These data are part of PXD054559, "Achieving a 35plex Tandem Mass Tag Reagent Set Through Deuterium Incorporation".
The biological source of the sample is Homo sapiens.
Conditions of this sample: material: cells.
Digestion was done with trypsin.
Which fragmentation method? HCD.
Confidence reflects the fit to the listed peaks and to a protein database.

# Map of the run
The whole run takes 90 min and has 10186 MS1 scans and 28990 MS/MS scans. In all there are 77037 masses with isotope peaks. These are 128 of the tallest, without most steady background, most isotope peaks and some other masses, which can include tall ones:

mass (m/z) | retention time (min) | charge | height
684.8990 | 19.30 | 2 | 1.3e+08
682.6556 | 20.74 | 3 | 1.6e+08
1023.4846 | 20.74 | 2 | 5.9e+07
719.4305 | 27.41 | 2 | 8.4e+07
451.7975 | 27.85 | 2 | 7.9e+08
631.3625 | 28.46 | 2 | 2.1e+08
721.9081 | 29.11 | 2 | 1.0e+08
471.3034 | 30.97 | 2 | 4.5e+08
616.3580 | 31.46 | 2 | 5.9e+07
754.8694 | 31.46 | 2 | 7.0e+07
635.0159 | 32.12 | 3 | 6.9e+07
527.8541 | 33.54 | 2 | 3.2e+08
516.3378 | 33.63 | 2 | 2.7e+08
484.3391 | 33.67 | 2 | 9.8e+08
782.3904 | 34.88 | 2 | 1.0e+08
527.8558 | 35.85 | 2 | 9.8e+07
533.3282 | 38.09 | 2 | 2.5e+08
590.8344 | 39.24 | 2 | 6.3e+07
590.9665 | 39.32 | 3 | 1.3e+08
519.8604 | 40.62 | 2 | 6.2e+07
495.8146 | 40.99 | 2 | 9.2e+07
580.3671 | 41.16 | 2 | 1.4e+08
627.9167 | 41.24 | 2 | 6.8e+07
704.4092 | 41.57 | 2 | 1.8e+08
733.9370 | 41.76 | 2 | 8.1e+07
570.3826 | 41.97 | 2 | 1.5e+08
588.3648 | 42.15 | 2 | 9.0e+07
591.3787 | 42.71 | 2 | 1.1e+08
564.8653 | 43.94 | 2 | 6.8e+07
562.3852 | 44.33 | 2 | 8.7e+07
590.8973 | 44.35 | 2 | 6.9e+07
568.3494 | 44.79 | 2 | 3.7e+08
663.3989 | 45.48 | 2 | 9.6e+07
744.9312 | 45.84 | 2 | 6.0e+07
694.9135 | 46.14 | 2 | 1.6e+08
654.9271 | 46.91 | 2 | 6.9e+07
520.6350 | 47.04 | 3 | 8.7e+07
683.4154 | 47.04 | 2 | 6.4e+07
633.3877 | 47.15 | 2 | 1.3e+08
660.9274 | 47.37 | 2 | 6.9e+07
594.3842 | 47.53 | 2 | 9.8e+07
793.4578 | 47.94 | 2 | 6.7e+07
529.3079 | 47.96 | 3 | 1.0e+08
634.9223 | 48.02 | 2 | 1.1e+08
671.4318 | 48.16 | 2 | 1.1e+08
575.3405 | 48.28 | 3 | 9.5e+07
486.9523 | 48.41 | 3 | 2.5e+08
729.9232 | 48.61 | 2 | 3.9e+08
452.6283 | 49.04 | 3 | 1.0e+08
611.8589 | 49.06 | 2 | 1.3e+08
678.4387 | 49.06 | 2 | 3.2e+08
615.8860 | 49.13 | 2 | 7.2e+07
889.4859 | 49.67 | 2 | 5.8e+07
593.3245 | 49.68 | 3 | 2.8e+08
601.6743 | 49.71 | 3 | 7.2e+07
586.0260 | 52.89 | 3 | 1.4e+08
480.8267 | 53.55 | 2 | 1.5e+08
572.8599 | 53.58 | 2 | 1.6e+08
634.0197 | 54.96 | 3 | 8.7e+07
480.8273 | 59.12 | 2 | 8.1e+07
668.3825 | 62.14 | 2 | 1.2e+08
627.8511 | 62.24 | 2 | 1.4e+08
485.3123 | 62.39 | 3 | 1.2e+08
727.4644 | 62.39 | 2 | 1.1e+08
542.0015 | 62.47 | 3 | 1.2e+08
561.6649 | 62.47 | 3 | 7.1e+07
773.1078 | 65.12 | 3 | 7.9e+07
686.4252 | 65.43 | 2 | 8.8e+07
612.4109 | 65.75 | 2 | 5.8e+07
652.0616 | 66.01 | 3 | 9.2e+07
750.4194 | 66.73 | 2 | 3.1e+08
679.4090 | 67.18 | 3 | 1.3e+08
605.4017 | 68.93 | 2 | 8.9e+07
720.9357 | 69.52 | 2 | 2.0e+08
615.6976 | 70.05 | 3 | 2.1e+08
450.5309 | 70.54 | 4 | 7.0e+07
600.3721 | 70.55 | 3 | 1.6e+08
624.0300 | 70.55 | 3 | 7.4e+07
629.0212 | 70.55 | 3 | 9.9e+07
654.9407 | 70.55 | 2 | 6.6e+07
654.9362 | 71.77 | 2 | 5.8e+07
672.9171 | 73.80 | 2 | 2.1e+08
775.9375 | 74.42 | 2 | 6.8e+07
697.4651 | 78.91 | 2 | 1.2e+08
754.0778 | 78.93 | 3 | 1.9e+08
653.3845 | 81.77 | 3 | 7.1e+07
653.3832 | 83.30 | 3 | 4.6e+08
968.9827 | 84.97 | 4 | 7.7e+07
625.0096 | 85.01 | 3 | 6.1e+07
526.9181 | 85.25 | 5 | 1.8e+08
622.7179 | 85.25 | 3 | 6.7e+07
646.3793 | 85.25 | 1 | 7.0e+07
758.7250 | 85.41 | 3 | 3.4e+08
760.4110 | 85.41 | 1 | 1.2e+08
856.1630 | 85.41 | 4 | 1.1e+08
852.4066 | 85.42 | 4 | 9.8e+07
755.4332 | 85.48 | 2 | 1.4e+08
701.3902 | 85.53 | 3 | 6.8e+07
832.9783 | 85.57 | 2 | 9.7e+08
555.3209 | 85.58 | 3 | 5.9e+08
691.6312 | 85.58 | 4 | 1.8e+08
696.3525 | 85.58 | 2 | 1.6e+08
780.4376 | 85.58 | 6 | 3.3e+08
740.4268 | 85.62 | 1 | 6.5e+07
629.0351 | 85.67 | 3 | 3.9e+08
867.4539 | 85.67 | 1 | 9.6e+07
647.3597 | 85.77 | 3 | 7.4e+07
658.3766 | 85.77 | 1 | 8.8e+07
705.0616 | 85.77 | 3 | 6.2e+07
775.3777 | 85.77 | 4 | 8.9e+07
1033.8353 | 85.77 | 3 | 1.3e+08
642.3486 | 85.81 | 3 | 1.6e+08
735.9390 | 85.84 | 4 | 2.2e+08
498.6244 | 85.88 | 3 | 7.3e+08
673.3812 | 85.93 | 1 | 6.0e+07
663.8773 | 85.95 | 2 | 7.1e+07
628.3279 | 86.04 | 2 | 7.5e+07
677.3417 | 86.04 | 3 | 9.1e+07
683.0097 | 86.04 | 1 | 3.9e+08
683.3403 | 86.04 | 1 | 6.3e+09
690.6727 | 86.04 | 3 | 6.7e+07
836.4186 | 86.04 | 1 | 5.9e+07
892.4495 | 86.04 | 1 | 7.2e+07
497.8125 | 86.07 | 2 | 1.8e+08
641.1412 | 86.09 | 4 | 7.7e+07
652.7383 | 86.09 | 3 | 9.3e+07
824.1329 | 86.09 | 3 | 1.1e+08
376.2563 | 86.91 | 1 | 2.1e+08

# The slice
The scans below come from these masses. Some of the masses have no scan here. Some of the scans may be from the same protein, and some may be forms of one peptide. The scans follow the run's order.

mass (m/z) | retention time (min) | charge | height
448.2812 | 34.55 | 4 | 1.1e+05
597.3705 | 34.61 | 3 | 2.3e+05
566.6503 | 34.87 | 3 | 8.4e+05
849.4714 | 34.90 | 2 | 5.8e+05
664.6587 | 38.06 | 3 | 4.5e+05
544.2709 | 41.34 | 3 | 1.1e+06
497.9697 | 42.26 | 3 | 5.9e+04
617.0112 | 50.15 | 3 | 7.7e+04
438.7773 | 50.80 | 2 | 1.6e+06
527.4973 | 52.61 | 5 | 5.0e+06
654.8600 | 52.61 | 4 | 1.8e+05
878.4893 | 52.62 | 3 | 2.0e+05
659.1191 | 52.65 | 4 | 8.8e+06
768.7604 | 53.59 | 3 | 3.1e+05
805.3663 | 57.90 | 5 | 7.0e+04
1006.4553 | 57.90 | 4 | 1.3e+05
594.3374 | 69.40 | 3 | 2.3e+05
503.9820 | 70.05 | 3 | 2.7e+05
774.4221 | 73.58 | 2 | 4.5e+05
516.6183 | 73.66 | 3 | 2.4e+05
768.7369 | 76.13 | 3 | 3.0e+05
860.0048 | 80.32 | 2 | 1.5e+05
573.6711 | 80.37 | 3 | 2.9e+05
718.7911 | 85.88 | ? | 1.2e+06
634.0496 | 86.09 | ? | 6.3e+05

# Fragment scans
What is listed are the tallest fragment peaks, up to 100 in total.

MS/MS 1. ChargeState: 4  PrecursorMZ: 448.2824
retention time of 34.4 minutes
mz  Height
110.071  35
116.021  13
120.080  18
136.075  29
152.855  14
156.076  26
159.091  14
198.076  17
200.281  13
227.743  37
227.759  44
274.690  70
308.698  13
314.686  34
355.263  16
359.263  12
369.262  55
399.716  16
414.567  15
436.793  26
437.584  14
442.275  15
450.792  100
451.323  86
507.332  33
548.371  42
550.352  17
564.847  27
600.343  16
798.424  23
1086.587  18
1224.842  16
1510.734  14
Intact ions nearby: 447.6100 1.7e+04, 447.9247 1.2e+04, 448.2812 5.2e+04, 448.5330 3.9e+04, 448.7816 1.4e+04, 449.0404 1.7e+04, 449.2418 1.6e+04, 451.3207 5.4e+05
Peak annotations:
- y1, 451.323
- y2, 548.371
- y2^2, 274.690
- b1^2, 369.262
- b2^2, 450.792
- b3^2, 507.332
- b4^2, 564.847
- b2-17^2, 442.275
- imm Y, 136.075
Top hit: (tmtpro)-K(tmtpro)YIDNPK(tmtpro) - 99%
Source protein: ATP-dependent RNA helicase DDX1 (DDX1, Q92499)

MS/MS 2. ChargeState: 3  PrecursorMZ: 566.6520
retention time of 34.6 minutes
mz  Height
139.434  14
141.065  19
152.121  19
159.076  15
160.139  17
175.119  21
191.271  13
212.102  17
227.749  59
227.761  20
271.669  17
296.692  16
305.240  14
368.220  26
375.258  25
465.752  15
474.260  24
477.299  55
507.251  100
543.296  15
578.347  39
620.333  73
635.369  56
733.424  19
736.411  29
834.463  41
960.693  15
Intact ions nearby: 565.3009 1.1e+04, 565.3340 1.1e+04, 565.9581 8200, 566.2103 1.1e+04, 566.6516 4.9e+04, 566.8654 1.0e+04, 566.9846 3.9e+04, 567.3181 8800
Peak annotations:
- y1, 175.119
- y5, 507.251
- y6, 620.333
- y7, 733.424
- y8, 834.463
- b2, 477.299
- b3, 578.347
- b4, 635.369
- b5, 736.411
- internal-TG-18, 141.065
- internal-TG, 159.076
Top hit: (tmtpro)-ATTGTQTLLSSGTR - 99%
Source protein: SURP and G-patch domain-containing protein 2 (SUGP2, Q8IX01)

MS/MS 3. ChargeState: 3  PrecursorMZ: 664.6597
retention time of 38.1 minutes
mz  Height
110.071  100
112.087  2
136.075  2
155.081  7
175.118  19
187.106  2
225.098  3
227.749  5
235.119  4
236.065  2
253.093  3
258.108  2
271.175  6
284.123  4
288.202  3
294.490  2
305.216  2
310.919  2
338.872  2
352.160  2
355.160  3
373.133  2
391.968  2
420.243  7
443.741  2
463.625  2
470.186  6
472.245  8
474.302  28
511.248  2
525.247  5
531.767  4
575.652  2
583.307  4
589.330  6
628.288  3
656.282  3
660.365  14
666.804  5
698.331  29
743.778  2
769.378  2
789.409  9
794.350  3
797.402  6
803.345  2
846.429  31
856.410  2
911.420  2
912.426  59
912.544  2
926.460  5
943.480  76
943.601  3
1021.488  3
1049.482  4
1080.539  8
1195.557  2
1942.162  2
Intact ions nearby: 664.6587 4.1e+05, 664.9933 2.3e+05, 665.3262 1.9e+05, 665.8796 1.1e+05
Peak annotations:
- y1, 175.118
- y2, 288.202
- y4, 474.302
- y5, 589.330
- y6, 660.365
- y7, 789.409
- y8, 846.429
- y9, 943.480
- y9^2, 472.245
- y10, 1080.539
- y11, 1195.557
- b1, 420.243
- b2, 583.307
- b3, 698.331
- b4, 797.402
- b5, 912.426
- b6, 1049.482
- b6^2, 525.247
- b9^2, 666.804
- b12^2, 803.345
- y2-17, 271.175
- y9-17, 926.460
- y10-18^2, 531.767
- b12-18^2, 794.350
- a6, 1021.488
- internal-PG, 155.081
- internal-SV, 187.106
- internal-DH-28, 225.098
- internal-HP, 235.119
- internal-DH, 253.093
- internal-GEA, 258.108
- internal-PGE, 284.123
- internal-VDH, 352.160
- internal-PGEA, 355.160
- internal-GEAD, 373.133
- internal-PGEAD, 470.186
- imm H, 110.071
- imm R-17, 112.087
- imm Y, 136.075
- cleaved tag, 305.216
Top hit: (tmtpro)-DYDVDHPGEADSVLR - 99%
Source protein: SURP and G-patch domain-containing protein 2 (SUGP2, Q8IX01)

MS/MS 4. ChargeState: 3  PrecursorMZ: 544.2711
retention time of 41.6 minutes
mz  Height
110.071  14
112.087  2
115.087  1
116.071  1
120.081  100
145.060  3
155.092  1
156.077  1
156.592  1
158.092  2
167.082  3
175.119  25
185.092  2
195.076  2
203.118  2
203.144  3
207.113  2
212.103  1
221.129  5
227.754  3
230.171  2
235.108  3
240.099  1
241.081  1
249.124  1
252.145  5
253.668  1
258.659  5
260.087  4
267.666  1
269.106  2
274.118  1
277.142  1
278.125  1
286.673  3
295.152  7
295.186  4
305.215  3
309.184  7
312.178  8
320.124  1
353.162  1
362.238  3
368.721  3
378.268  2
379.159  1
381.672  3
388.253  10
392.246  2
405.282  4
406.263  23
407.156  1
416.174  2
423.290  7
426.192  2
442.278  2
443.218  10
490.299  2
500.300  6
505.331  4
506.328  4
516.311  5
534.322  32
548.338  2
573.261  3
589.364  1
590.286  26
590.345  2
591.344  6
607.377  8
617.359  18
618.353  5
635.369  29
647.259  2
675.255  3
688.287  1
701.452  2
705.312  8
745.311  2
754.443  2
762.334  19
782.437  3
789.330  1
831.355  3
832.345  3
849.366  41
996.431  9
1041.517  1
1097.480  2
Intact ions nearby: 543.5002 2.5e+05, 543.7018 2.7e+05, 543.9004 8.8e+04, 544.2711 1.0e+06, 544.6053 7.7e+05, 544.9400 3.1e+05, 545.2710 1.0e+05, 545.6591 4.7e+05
Peak annotations:
- y1, 175.119
- y2, 312.178
- y2^2, 156.592
- y3, 443.218
- y4, 590.286
- y5, 705.312
- y5^2, 353.162
- y6, 762.334
- y6^2, 381.672
- y7, 849.366
- y8, 996.431
- y9, 1097.480
- b1, 406.263
- b2, 534.322
- b3, 635.369
- b4, 782.437
- b7, 1041.517
- y1-17, 158.092
- y2-17, 295.152
- y3-17, 426.192
- y4-17, 573.261
- y5-17, 688.287
- y6-17, 745.311
- y7-18, 831.355
- y7-17, 832.345
- b2-18, 516.311
- b3-18, 617.359
- a1, 378.268
- a2, 506.328
- a3, 607.377
- a4, 754.443
- internal-SG, 145.060
- internal-FS-28, 207.113
- internal-TF-28, 221.129
- internal-FS, 235.108
- internal-TF, 249.124
- internal-SGD, 260.087
- internal-MH, 269.106
- internal-GDF, 320.124
- internal-FSGD, 407.156
- internal-FMH, 416.174
- imm H, 110.071
- imm R-17, 112.087
- imm F, 120.081
- cleaved tag, 305.215
Top hit: (tmtpro)-TQTFSGDFMHR - 99%
Source protein: Transmembrane protein 87A (TMEM87A, Q8NBN3)

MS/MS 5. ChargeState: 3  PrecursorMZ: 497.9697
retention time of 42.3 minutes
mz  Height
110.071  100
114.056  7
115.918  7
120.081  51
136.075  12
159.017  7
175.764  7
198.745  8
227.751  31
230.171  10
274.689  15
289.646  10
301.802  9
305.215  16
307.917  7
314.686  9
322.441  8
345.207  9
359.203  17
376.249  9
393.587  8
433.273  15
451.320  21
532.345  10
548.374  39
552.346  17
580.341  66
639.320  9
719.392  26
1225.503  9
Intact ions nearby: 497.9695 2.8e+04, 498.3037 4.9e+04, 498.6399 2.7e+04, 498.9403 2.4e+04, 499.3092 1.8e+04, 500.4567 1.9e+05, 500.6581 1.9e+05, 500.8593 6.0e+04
Peak annotations:
- y1, 451.320
- y2, 548.374
- y2^2, 274.689
- b1, 376.249
- b2, 433.273
- b3, 580.341
- b4^2, 359.203
- a3, 552.346
- imm H, 110.071
- imm F, 120.081
- cleaved tag, 305.215
Top hit: (tmtpro)-AGFHLNPK(tmtpro) - 99%
Source protein: Granule associated Rac and RHOG effector protein 1 (GARRE1, O15063)

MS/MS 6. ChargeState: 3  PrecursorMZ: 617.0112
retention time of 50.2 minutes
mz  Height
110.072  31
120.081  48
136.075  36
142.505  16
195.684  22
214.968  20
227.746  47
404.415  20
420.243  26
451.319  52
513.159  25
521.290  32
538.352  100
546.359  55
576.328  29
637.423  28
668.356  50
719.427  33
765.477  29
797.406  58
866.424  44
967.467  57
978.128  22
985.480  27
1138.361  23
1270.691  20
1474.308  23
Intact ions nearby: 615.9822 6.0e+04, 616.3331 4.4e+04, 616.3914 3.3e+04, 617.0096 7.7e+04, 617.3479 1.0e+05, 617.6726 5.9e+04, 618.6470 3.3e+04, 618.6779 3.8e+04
Peak annotations:
- y1, 451.319
- y2, 538.352
- y3, 637.423
- y4, 765.477
- b1, 420.243
- b2, 521.290
- b3, 668.356
- b4, 797.406
- b6, 985.480
- b5-18, 866.424
- b6-18, 967.467
- imm F, 120.081
Top hit: (tmtpro)-DTFESTVQVSK(tmtpro) - 99%
Source protein: Phosphatidylinositol-3,5-bisphosphate 3-phosphatase MTMR14 (MTMR14, Q8NCE2)

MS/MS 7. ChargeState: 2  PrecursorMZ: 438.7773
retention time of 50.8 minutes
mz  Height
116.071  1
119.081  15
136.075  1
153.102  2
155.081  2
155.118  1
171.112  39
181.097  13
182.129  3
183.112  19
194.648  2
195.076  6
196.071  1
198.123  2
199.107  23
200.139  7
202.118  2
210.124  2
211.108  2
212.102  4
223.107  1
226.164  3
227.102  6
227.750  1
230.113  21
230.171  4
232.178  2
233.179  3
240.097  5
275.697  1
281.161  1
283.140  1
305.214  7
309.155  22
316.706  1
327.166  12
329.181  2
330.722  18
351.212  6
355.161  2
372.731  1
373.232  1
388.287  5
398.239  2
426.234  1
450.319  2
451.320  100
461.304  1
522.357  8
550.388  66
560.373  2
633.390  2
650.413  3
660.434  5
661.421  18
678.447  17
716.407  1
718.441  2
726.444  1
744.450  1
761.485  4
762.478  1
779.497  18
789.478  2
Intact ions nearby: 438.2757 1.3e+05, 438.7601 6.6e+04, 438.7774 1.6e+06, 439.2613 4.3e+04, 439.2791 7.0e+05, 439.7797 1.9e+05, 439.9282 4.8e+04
Peak annotations: none made
Top hit: no reliable match

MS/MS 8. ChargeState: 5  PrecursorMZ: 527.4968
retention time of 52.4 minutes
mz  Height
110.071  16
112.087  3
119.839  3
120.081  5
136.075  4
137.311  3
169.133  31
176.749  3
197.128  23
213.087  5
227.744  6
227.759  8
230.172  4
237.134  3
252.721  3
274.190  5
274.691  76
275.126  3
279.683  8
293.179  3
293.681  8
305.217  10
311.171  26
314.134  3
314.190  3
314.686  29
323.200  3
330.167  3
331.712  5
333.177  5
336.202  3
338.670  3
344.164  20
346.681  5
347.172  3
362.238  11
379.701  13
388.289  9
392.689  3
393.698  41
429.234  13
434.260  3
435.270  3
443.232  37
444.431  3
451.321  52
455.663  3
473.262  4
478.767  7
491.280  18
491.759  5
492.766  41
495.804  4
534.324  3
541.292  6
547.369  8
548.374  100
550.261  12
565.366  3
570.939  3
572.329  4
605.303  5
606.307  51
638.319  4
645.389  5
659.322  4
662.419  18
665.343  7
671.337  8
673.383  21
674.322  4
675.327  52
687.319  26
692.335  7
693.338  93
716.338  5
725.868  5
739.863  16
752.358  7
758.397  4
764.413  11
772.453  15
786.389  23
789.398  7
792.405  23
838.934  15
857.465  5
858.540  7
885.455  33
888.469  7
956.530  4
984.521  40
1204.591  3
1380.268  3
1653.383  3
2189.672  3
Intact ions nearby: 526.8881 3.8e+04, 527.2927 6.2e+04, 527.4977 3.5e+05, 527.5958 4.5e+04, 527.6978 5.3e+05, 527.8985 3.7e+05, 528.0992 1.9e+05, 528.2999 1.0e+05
Peak annotations:
- y1, 451.321
- y2, 548.374
- y2^2, 274.691
- y3, 662.419
- y3^2, 331.712
- y5, 858.540
- b1, 362.238
- b2, 491.280
- b3, 606.307
- b4, 693.338
- b5, 792.405
- b10^2, 671.337
- b11^2, 739.863
- b12^2, 789.398
- b13^2, 838.934
- b14^2, 888.469
- y3-17, 645.389
- y3-17^2, 323.200
- b4-18, 675.327
- a4, 665.343
- a5, 764.413
- internal-VP-28, 169.133
- internal-VP, 197.128
- internal-PD, 213.087
- internal-VH, 237.134
- internal-HH, 275.126
- internal-PVN, 311.171
- internal-PDT, 314.134
- internal-HVV, 336.202
- internal-HVVV, 435.270
- internal-VHHV, 473.262
- internal-PDTVH, 550.261
- internal-PDTVHH, 687.319
- imm H, 110.071
- cleaved tag, 305.217
Top hit: (tmtpro)-GEDSVPDTVHHVVVPVNPK(tmtpro) - 99%
Source protein: ATP-dependent RNA helicase DDX1 (DDX1, Q92499)

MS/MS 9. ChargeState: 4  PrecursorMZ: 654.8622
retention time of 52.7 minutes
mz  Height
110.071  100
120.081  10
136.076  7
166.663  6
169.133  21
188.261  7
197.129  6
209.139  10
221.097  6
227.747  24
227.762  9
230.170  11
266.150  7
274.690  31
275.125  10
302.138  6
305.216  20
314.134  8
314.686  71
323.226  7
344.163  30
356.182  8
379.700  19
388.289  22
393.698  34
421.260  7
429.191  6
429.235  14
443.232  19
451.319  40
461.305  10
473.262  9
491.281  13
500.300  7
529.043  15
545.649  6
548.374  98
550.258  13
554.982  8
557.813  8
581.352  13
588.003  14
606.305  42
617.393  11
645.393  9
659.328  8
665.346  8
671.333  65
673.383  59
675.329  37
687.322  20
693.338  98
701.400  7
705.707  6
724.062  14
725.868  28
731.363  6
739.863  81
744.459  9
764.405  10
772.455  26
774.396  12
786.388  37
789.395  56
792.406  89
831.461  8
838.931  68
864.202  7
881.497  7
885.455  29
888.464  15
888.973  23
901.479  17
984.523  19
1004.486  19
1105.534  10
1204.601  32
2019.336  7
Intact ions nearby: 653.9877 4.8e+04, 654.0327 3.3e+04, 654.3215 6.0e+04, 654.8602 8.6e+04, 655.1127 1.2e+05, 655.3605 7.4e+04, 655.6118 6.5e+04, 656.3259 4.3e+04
Compared with scan 8, this peptide measures about 17.03 Da lighter. Recurring here: scan 8's b10^2, b11^2, b12^2, b13^2, b14^2, y1, y2 and y2^2. Shifted by that mass: that scan's y3 to 645.393.
Peak annotations:
- y1, 451.319
- y2, 548.374
- y2^2, 274.690
- y3, 645.393
- y4, 744.459
- y5^2, 421.260
- b2, 491.281
- b3, 606.305
- b4, 693.338
- b5, 792.406
- b7, 1004.486
- b8, 1105.534
- b9, 1204.601
- b10^2, 671.333
- b11^2, 739.863
- b12^2, 789.395
- b13^2, 838.931
- b14^2, 888.464
- y3-17^2, 314.686
- b4-18, 675.329
- b5-18, 774.396
- a4, 665.346
- internal-VP-28, 169.133
- internal-VP, 197.129
- internal-HH, 275.125
- internal-PDT, 314.134
- internal-VHHV, 473.262
- internal-PDTVHH, 687.322
- imm H, 110.071
- cleaved tag, 305.216
- b14^2 iso1, 888.973
Top hit: (tmtpro)-GEDSVPDTVHHVVVPVN(-nh3)PK(tmtpro) - 75% or none of these - 25%
Source protein: ATP-dependent RNA helicase DDX1 (DDX1, Q92499), if the peptide is right

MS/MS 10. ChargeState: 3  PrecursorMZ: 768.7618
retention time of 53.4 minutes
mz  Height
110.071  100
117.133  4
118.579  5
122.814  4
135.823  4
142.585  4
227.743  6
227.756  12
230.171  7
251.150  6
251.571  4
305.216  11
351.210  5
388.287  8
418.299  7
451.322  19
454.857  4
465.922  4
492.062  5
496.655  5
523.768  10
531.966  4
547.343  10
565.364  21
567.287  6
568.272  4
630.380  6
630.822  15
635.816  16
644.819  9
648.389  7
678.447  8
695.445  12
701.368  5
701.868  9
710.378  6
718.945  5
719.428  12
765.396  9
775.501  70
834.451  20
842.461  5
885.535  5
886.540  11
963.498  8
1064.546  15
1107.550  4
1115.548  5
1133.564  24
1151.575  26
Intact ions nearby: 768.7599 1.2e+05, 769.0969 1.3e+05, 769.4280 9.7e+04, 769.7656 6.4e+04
Peak annotations:
- y1, 451.322
- y2, 565.364
- y3, 678.447
- y4, 775.501
- b1, 418.299
- b2, 547.343
- b3, 648.389
- b4, 719.428
- b5, 834.451
- b6, 963.498
- b7, 1064.546
- b8, 1151.575
- b9^2, 644.819
- b10^2, 701.368
- b11^2, 765.396
- y5-17, 886.540
- b3-18, 630.380
- b8-18, 1133.564
- b9-18^2, 635.816
- internal-HL, 251.150
- imm H, 110.071
- cleaved tag, 305.216
Top hit: (tmtpro)-LETADETSHLQPLNK(tmtpro) - 99%
Source protein: Zinc finger ZZ-type and EF-hand domain-containing protein 1 (ZZEF1, O43149)

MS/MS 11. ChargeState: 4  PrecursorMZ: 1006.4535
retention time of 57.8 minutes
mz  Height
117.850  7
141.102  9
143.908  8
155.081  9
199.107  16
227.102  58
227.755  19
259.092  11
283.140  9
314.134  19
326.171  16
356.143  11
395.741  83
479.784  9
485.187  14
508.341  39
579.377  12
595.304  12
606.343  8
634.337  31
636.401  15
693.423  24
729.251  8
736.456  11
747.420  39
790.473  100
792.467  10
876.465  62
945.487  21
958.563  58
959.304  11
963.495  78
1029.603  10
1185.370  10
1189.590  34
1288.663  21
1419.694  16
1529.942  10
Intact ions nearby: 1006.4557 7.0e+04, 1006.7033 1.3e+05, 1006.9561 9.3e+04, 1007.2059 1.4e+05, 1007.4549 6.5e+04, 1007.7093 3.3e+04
Peak annotations:
- y2, 508.341
- y3, 579.377
- y4, 636.401
- y5, 693.423
- y6, 790.473
- y6^2, 395.741
- y8, 958.563
- y8^2, 479.784
- y9, 1029.603
- b3, 634.337
- b4, 747.420
- b5, 876.465
- b6, 963.495
- b8, 1189.590
- b9, 1288.663
- b10, 1419.694
- b6-18, 945.487
- a3, 606.343
- internal-PG, 155.081
- internal-PE-28, 199.107
- internal-PE, 227.102
- internal-EE, 259.092
- internal-APGG, 283.140
- internal-ESP, 314.134
- internal-PEV, 326.171
- internal-PEE, 356.143
- internal-PEEE, 485.187
Top hit: (tmtpro)-EAELESPEVMPEEEDEDDEDGGEEAPAPGGAGK(tmtpro) - 90%
Source protein: SURP and G-patch domain-containing protein 2 (SUGP2, Q8IX01)

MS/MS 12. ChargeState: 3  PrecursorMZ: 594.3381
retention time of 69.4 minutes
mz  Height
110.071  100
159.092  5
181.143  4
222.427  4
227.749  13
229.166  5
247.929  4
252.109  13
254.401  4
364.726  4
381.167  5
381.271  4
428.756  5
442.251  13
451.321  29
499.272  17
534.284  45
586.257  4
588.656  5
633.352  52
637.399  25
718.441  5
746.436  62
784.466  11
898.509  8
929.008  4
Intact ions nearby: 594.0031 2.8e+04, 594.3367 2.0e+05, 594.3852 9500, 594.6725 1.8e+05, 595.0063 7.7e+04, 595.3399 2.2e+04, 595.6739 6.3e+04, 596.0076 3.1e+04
Peak annotations:
- y1, 451.321
- y2, 637.399
- y3, 784.466
- y4, 898.509
- b2, 534.284
- b3, 633.352
- b4, 746.436
- b5^2, 442.251
- b6^2, 499.272
- a4, 718.441
- precursor-17^3, 588.656
- internal-HN, 252.109
- imm H, 110.071
- imm W, 159.092
Top hit: (tmtpro)-NDVLHNFWK(tmtpro) - 99%
Source protein: TATA box-binding protein-associated factor RNA polymerase I subunit B (TAF1B, Q53T94)

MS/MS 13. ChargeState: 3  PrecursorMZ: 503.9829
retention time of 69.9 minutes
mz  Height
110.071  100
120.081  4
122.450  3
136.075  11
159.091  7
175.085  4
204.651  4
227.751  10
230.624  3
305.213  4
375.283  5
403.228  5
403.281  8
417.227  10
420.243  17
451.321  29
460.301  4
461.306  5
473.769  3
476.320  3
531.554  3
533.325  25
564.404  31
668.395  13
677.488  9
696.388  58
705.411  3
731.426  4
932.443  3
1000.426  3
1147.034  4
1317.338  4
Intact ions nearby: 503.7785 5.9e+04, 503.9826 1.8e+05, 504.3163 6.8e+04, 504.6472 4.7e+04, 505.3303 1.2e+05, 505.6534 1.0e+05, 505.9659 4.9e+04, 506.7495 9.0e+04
Peak annotations:
- y1, 451.321
- y2, 564.404
- y3, 677.488
- b1, 420.243
- b2, 533.325
- b3, 696.388
- b4^2, 417.227
- b5^2, 473.769
- a3, 668.395
- imm H, 110.071
- imm Y, 136.075
- cleaved tag, 305.213
Top hit: (tmtpro)-DLYHLLK(tmtpro) - 45% or (tmtpro)-DLYHLIK(tmtpro) - 45% or (tmtpro)-DIYHLLK(tmtpro) - 5%
Source protein: Small ribosomal subunit protein uS15 (RPS13, P62277) (or a close relative)

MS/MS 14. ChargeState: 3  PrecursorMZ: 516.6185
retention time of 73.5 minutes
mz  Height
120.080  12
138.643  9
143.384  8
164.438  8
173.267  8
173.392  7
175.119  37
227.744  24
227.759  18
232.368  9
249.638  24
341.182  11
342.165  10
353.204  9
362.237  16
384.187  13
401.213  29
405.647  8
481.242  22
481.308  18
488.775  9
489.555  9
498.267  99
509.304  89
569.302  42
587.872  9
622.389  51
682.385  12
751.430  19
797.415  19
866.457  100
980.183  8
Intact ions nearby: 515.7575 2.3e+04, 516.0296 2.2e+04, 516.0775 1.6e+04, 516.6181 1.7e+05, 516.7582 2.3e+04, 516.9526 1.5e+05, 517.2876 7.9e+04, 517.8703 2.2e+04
Peak annotations:
- y1, 175.119
- y3, 401.213
- y4, 498.267
- y4^2, 249.638
- y5, 569.302
- y6, 682.385
- y7, 797.415
- b1, 362.237
- b2, 509.304
- b3, 622.389
- b4, 751.430
- b5, 866.457
- y3-17, 384.187
- y4-17, 481.242
- a2, 481.308
- imm F, 120.080
Top hit: (tmtpro)-GFLEDLAPPER - 99%
Source protein: Nuclear pore complex protein Nup98-Nup96 (NUP98, P52948)

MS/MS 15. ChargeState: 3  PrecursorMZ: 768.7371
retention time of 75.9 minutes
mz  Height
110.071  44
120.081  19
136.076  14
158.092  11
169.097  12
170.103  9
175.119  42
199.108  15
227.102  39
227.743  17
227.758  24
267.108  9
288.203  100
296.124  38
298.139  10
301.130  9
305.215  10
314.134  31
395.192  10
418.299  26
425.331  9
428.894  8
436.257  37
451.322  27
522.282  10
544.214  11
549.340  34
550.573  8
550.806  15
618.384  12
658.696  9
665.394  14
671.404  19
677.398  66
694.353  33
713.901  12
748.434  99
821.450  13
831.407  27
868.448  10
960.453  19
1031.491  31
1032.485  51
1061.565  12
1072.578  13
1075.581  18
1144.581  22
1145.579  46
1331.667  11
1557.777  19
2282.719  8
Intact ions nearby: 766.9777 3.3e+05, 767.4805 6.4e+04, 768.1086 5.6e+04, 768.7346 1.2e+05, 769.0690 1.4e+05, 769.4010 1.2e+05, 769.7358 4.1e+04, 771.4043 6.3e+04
Peak annotations:
- y1, 175.119
- y2, 288.203
- y5, 694.353
- y6, 831.407
- y7, 960.453
- y8, 1031.491
- y9, 1144.581
- b1, 436.257
- b2, 549.340
- b3, 677.398
- b4, 748.434
- b7, 1061.565
- y1-17, 158.092
- internal-AP, 169.097
- internal-PE-28, 199.108
- internal-PE, 227.102
- internal-EH, 267.108
- internal-PES-18, 296.124
- internal-APE, 298.139
- internal-HY, 301.130
- internal-PES, 314.134
- internal-HYQD, 544.214
- imm H, 110.071
- imm Y, 136.076
- cleaved tag, 305.215
Top hit: (tmtpro)-MLQAPESVLAEHYQDLR - 99%
Source protein: Nucleoside diphosphate kinase, mitochondrial (NME4, O00746)

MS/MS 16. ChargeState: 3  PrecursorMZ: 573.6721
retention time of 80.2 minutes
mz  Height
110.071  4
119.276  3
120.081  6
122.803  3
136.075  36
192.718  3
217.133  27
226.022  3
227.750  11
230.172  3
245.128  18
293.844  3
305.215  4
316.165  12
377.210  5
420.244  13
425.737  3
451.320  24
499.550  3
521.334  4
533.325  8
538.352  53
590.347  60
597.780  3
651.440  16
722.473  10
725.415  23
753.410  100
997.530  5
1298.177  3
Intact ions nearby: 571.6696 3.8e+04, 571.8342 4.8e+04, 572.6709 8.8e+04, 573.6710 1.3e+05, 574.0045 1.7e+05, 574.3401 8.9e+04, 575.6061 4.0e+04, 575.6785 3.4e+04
Peak annotations:
- y1, 451.320
- y2, 538.352
- y3, 651.440
- y4, 722.473
- b1, 420.244
- b2, 533.325
- b3, 590.347
- b4, 753.410
- b6, 997.530
- a4, 725.415
- internal-PF-28, 217.133
- internal-PF, 245.128
- internal-PFA, 316.165
- imm F, 120.081
- imm Y, 136.075
- cleaved tag, 305.215
Top hit: (tmtpro)-DLGYPFALSK(tmtpro) - 99%
Source protein: Kinetochore protein NDC80 homolog (NDC80, O14777)

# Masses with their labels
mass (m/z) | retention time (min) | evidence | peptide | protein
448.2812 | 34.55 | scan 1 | (tmtpro)-K(tmtpro)YIDNPK(tmtpro) | DDX1
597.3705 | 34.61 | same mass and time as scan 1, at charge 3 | (tmtpro)-K(tmtpro)YIDNPK(tmtpro) | DDX1
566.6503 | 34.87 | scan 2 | (tmtpro)-ATTGTQTLLSSGTR | SUGP2
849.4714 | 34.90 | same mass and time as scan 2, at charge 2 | (tmtpro)-ATTGTQTLLSSGTR | SUGP2
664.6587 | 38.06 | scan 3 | (tmtpro)-DYDVDHPGEADSVLR | SUGP2
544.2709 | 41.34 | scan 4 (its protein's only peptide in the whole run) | (tmtpro)-TQTFSGDFMHR | TMEM87A (rests on one peptide)
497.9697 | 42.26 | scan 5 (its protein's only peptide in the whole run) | (tmtpro)-AGFHLNPK(tmtpro) | GARRE1 (rests on one peptide)
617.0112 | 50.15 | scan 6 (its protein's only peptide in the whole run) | (tmtpro)-DTFESTVQVSK(tmtpro) | MTMR14 (rests on one peptide)
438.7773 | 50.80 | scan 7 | not assigned | -
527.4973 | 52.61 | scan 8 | (tmtpro)-GEDSVPDTVHHVVVPVNPK(tmtpro) | DDX1
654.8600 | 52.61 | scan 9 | (tmtpro)-GEDSVPDTVHHVVVPVN(-nh3)PK(tmtpro) (uncertain) | DDX1, if the peptide is right
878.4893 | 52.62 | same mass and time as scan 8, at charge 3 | (tmtpro)-GEDSVPDTVHHVVVPVNPK(tmtpro) | DDX1
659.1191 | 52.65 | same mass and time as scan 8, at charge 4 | (tmtpro)-GEDSVPDTVHHVVVPVNPK(tmtpro) | DDX1
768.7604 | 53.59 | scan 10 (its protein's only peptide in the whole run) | (tmtpro)-LETADETSHLQPLNK(tmtpro) | ZZEF1 (rests on one peptide)
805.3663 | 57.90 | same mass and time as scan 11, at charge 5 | (tmtpro)-EAELESPEVMPEEEDEDDEDGGEEAPAPGGAGK(tmtpro) | SUGP2
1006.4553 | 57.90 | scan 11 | (tmtpro)-EAELESPEVMPEEEDEDDEDGGEEAPAPGGAGK(tmtpro) | SUGP2
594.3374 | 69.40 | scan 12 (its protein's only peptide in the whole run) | (tmtpro)-NDVLHNFWK(tmtpro) | TAF1B (rests on one peptide)
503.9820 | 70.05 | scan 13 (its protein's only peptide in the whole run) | (tmtpro)-DLYHLLK(tmtpro) (I or L uncertain) | RPS13 (or a close relative) (rests on one peptide)
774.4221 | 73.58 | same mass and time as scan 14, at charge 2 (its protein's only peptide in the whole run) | (tmtpro)-GFLEDLAPPER | NUP98 (rests on one peptide)
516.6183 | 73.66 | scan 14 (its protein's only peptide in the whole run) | (tmtpro)-GFLEDLAPPER | NUP98 (rests on one peptide)
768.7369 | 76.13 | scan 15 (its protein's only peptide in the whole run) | (tmtpro)-MLQAPESVLAEHYQDLR | NME4 (rests on one peptide)
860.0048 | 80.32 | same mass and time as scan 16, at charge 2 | (tmtpro)-DLGYPFALSK(tmtpro) | NDC80
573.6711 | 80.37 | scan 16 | (tmtpro)-DLGYPFALSK(tmtpro) | NDC80
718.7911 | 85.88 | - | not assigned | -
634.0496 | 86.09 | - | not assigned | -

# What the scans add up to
- Scans 1 and 8: 2 peptides of ATP-dependent RNA helicase DDX1 (DDX1, Q92499). These scans cover residues 311-317 and 433-451 of its 740 residues. Scan 9 may belong here too.
- Scans 2, 3 and 11: 3 peptides of SURP and G-patch domain-containing protein 2 (SUGP2, Q8IX01). These scans cover residues 190-204, 696-709 and 882-914 of its 1082 residues.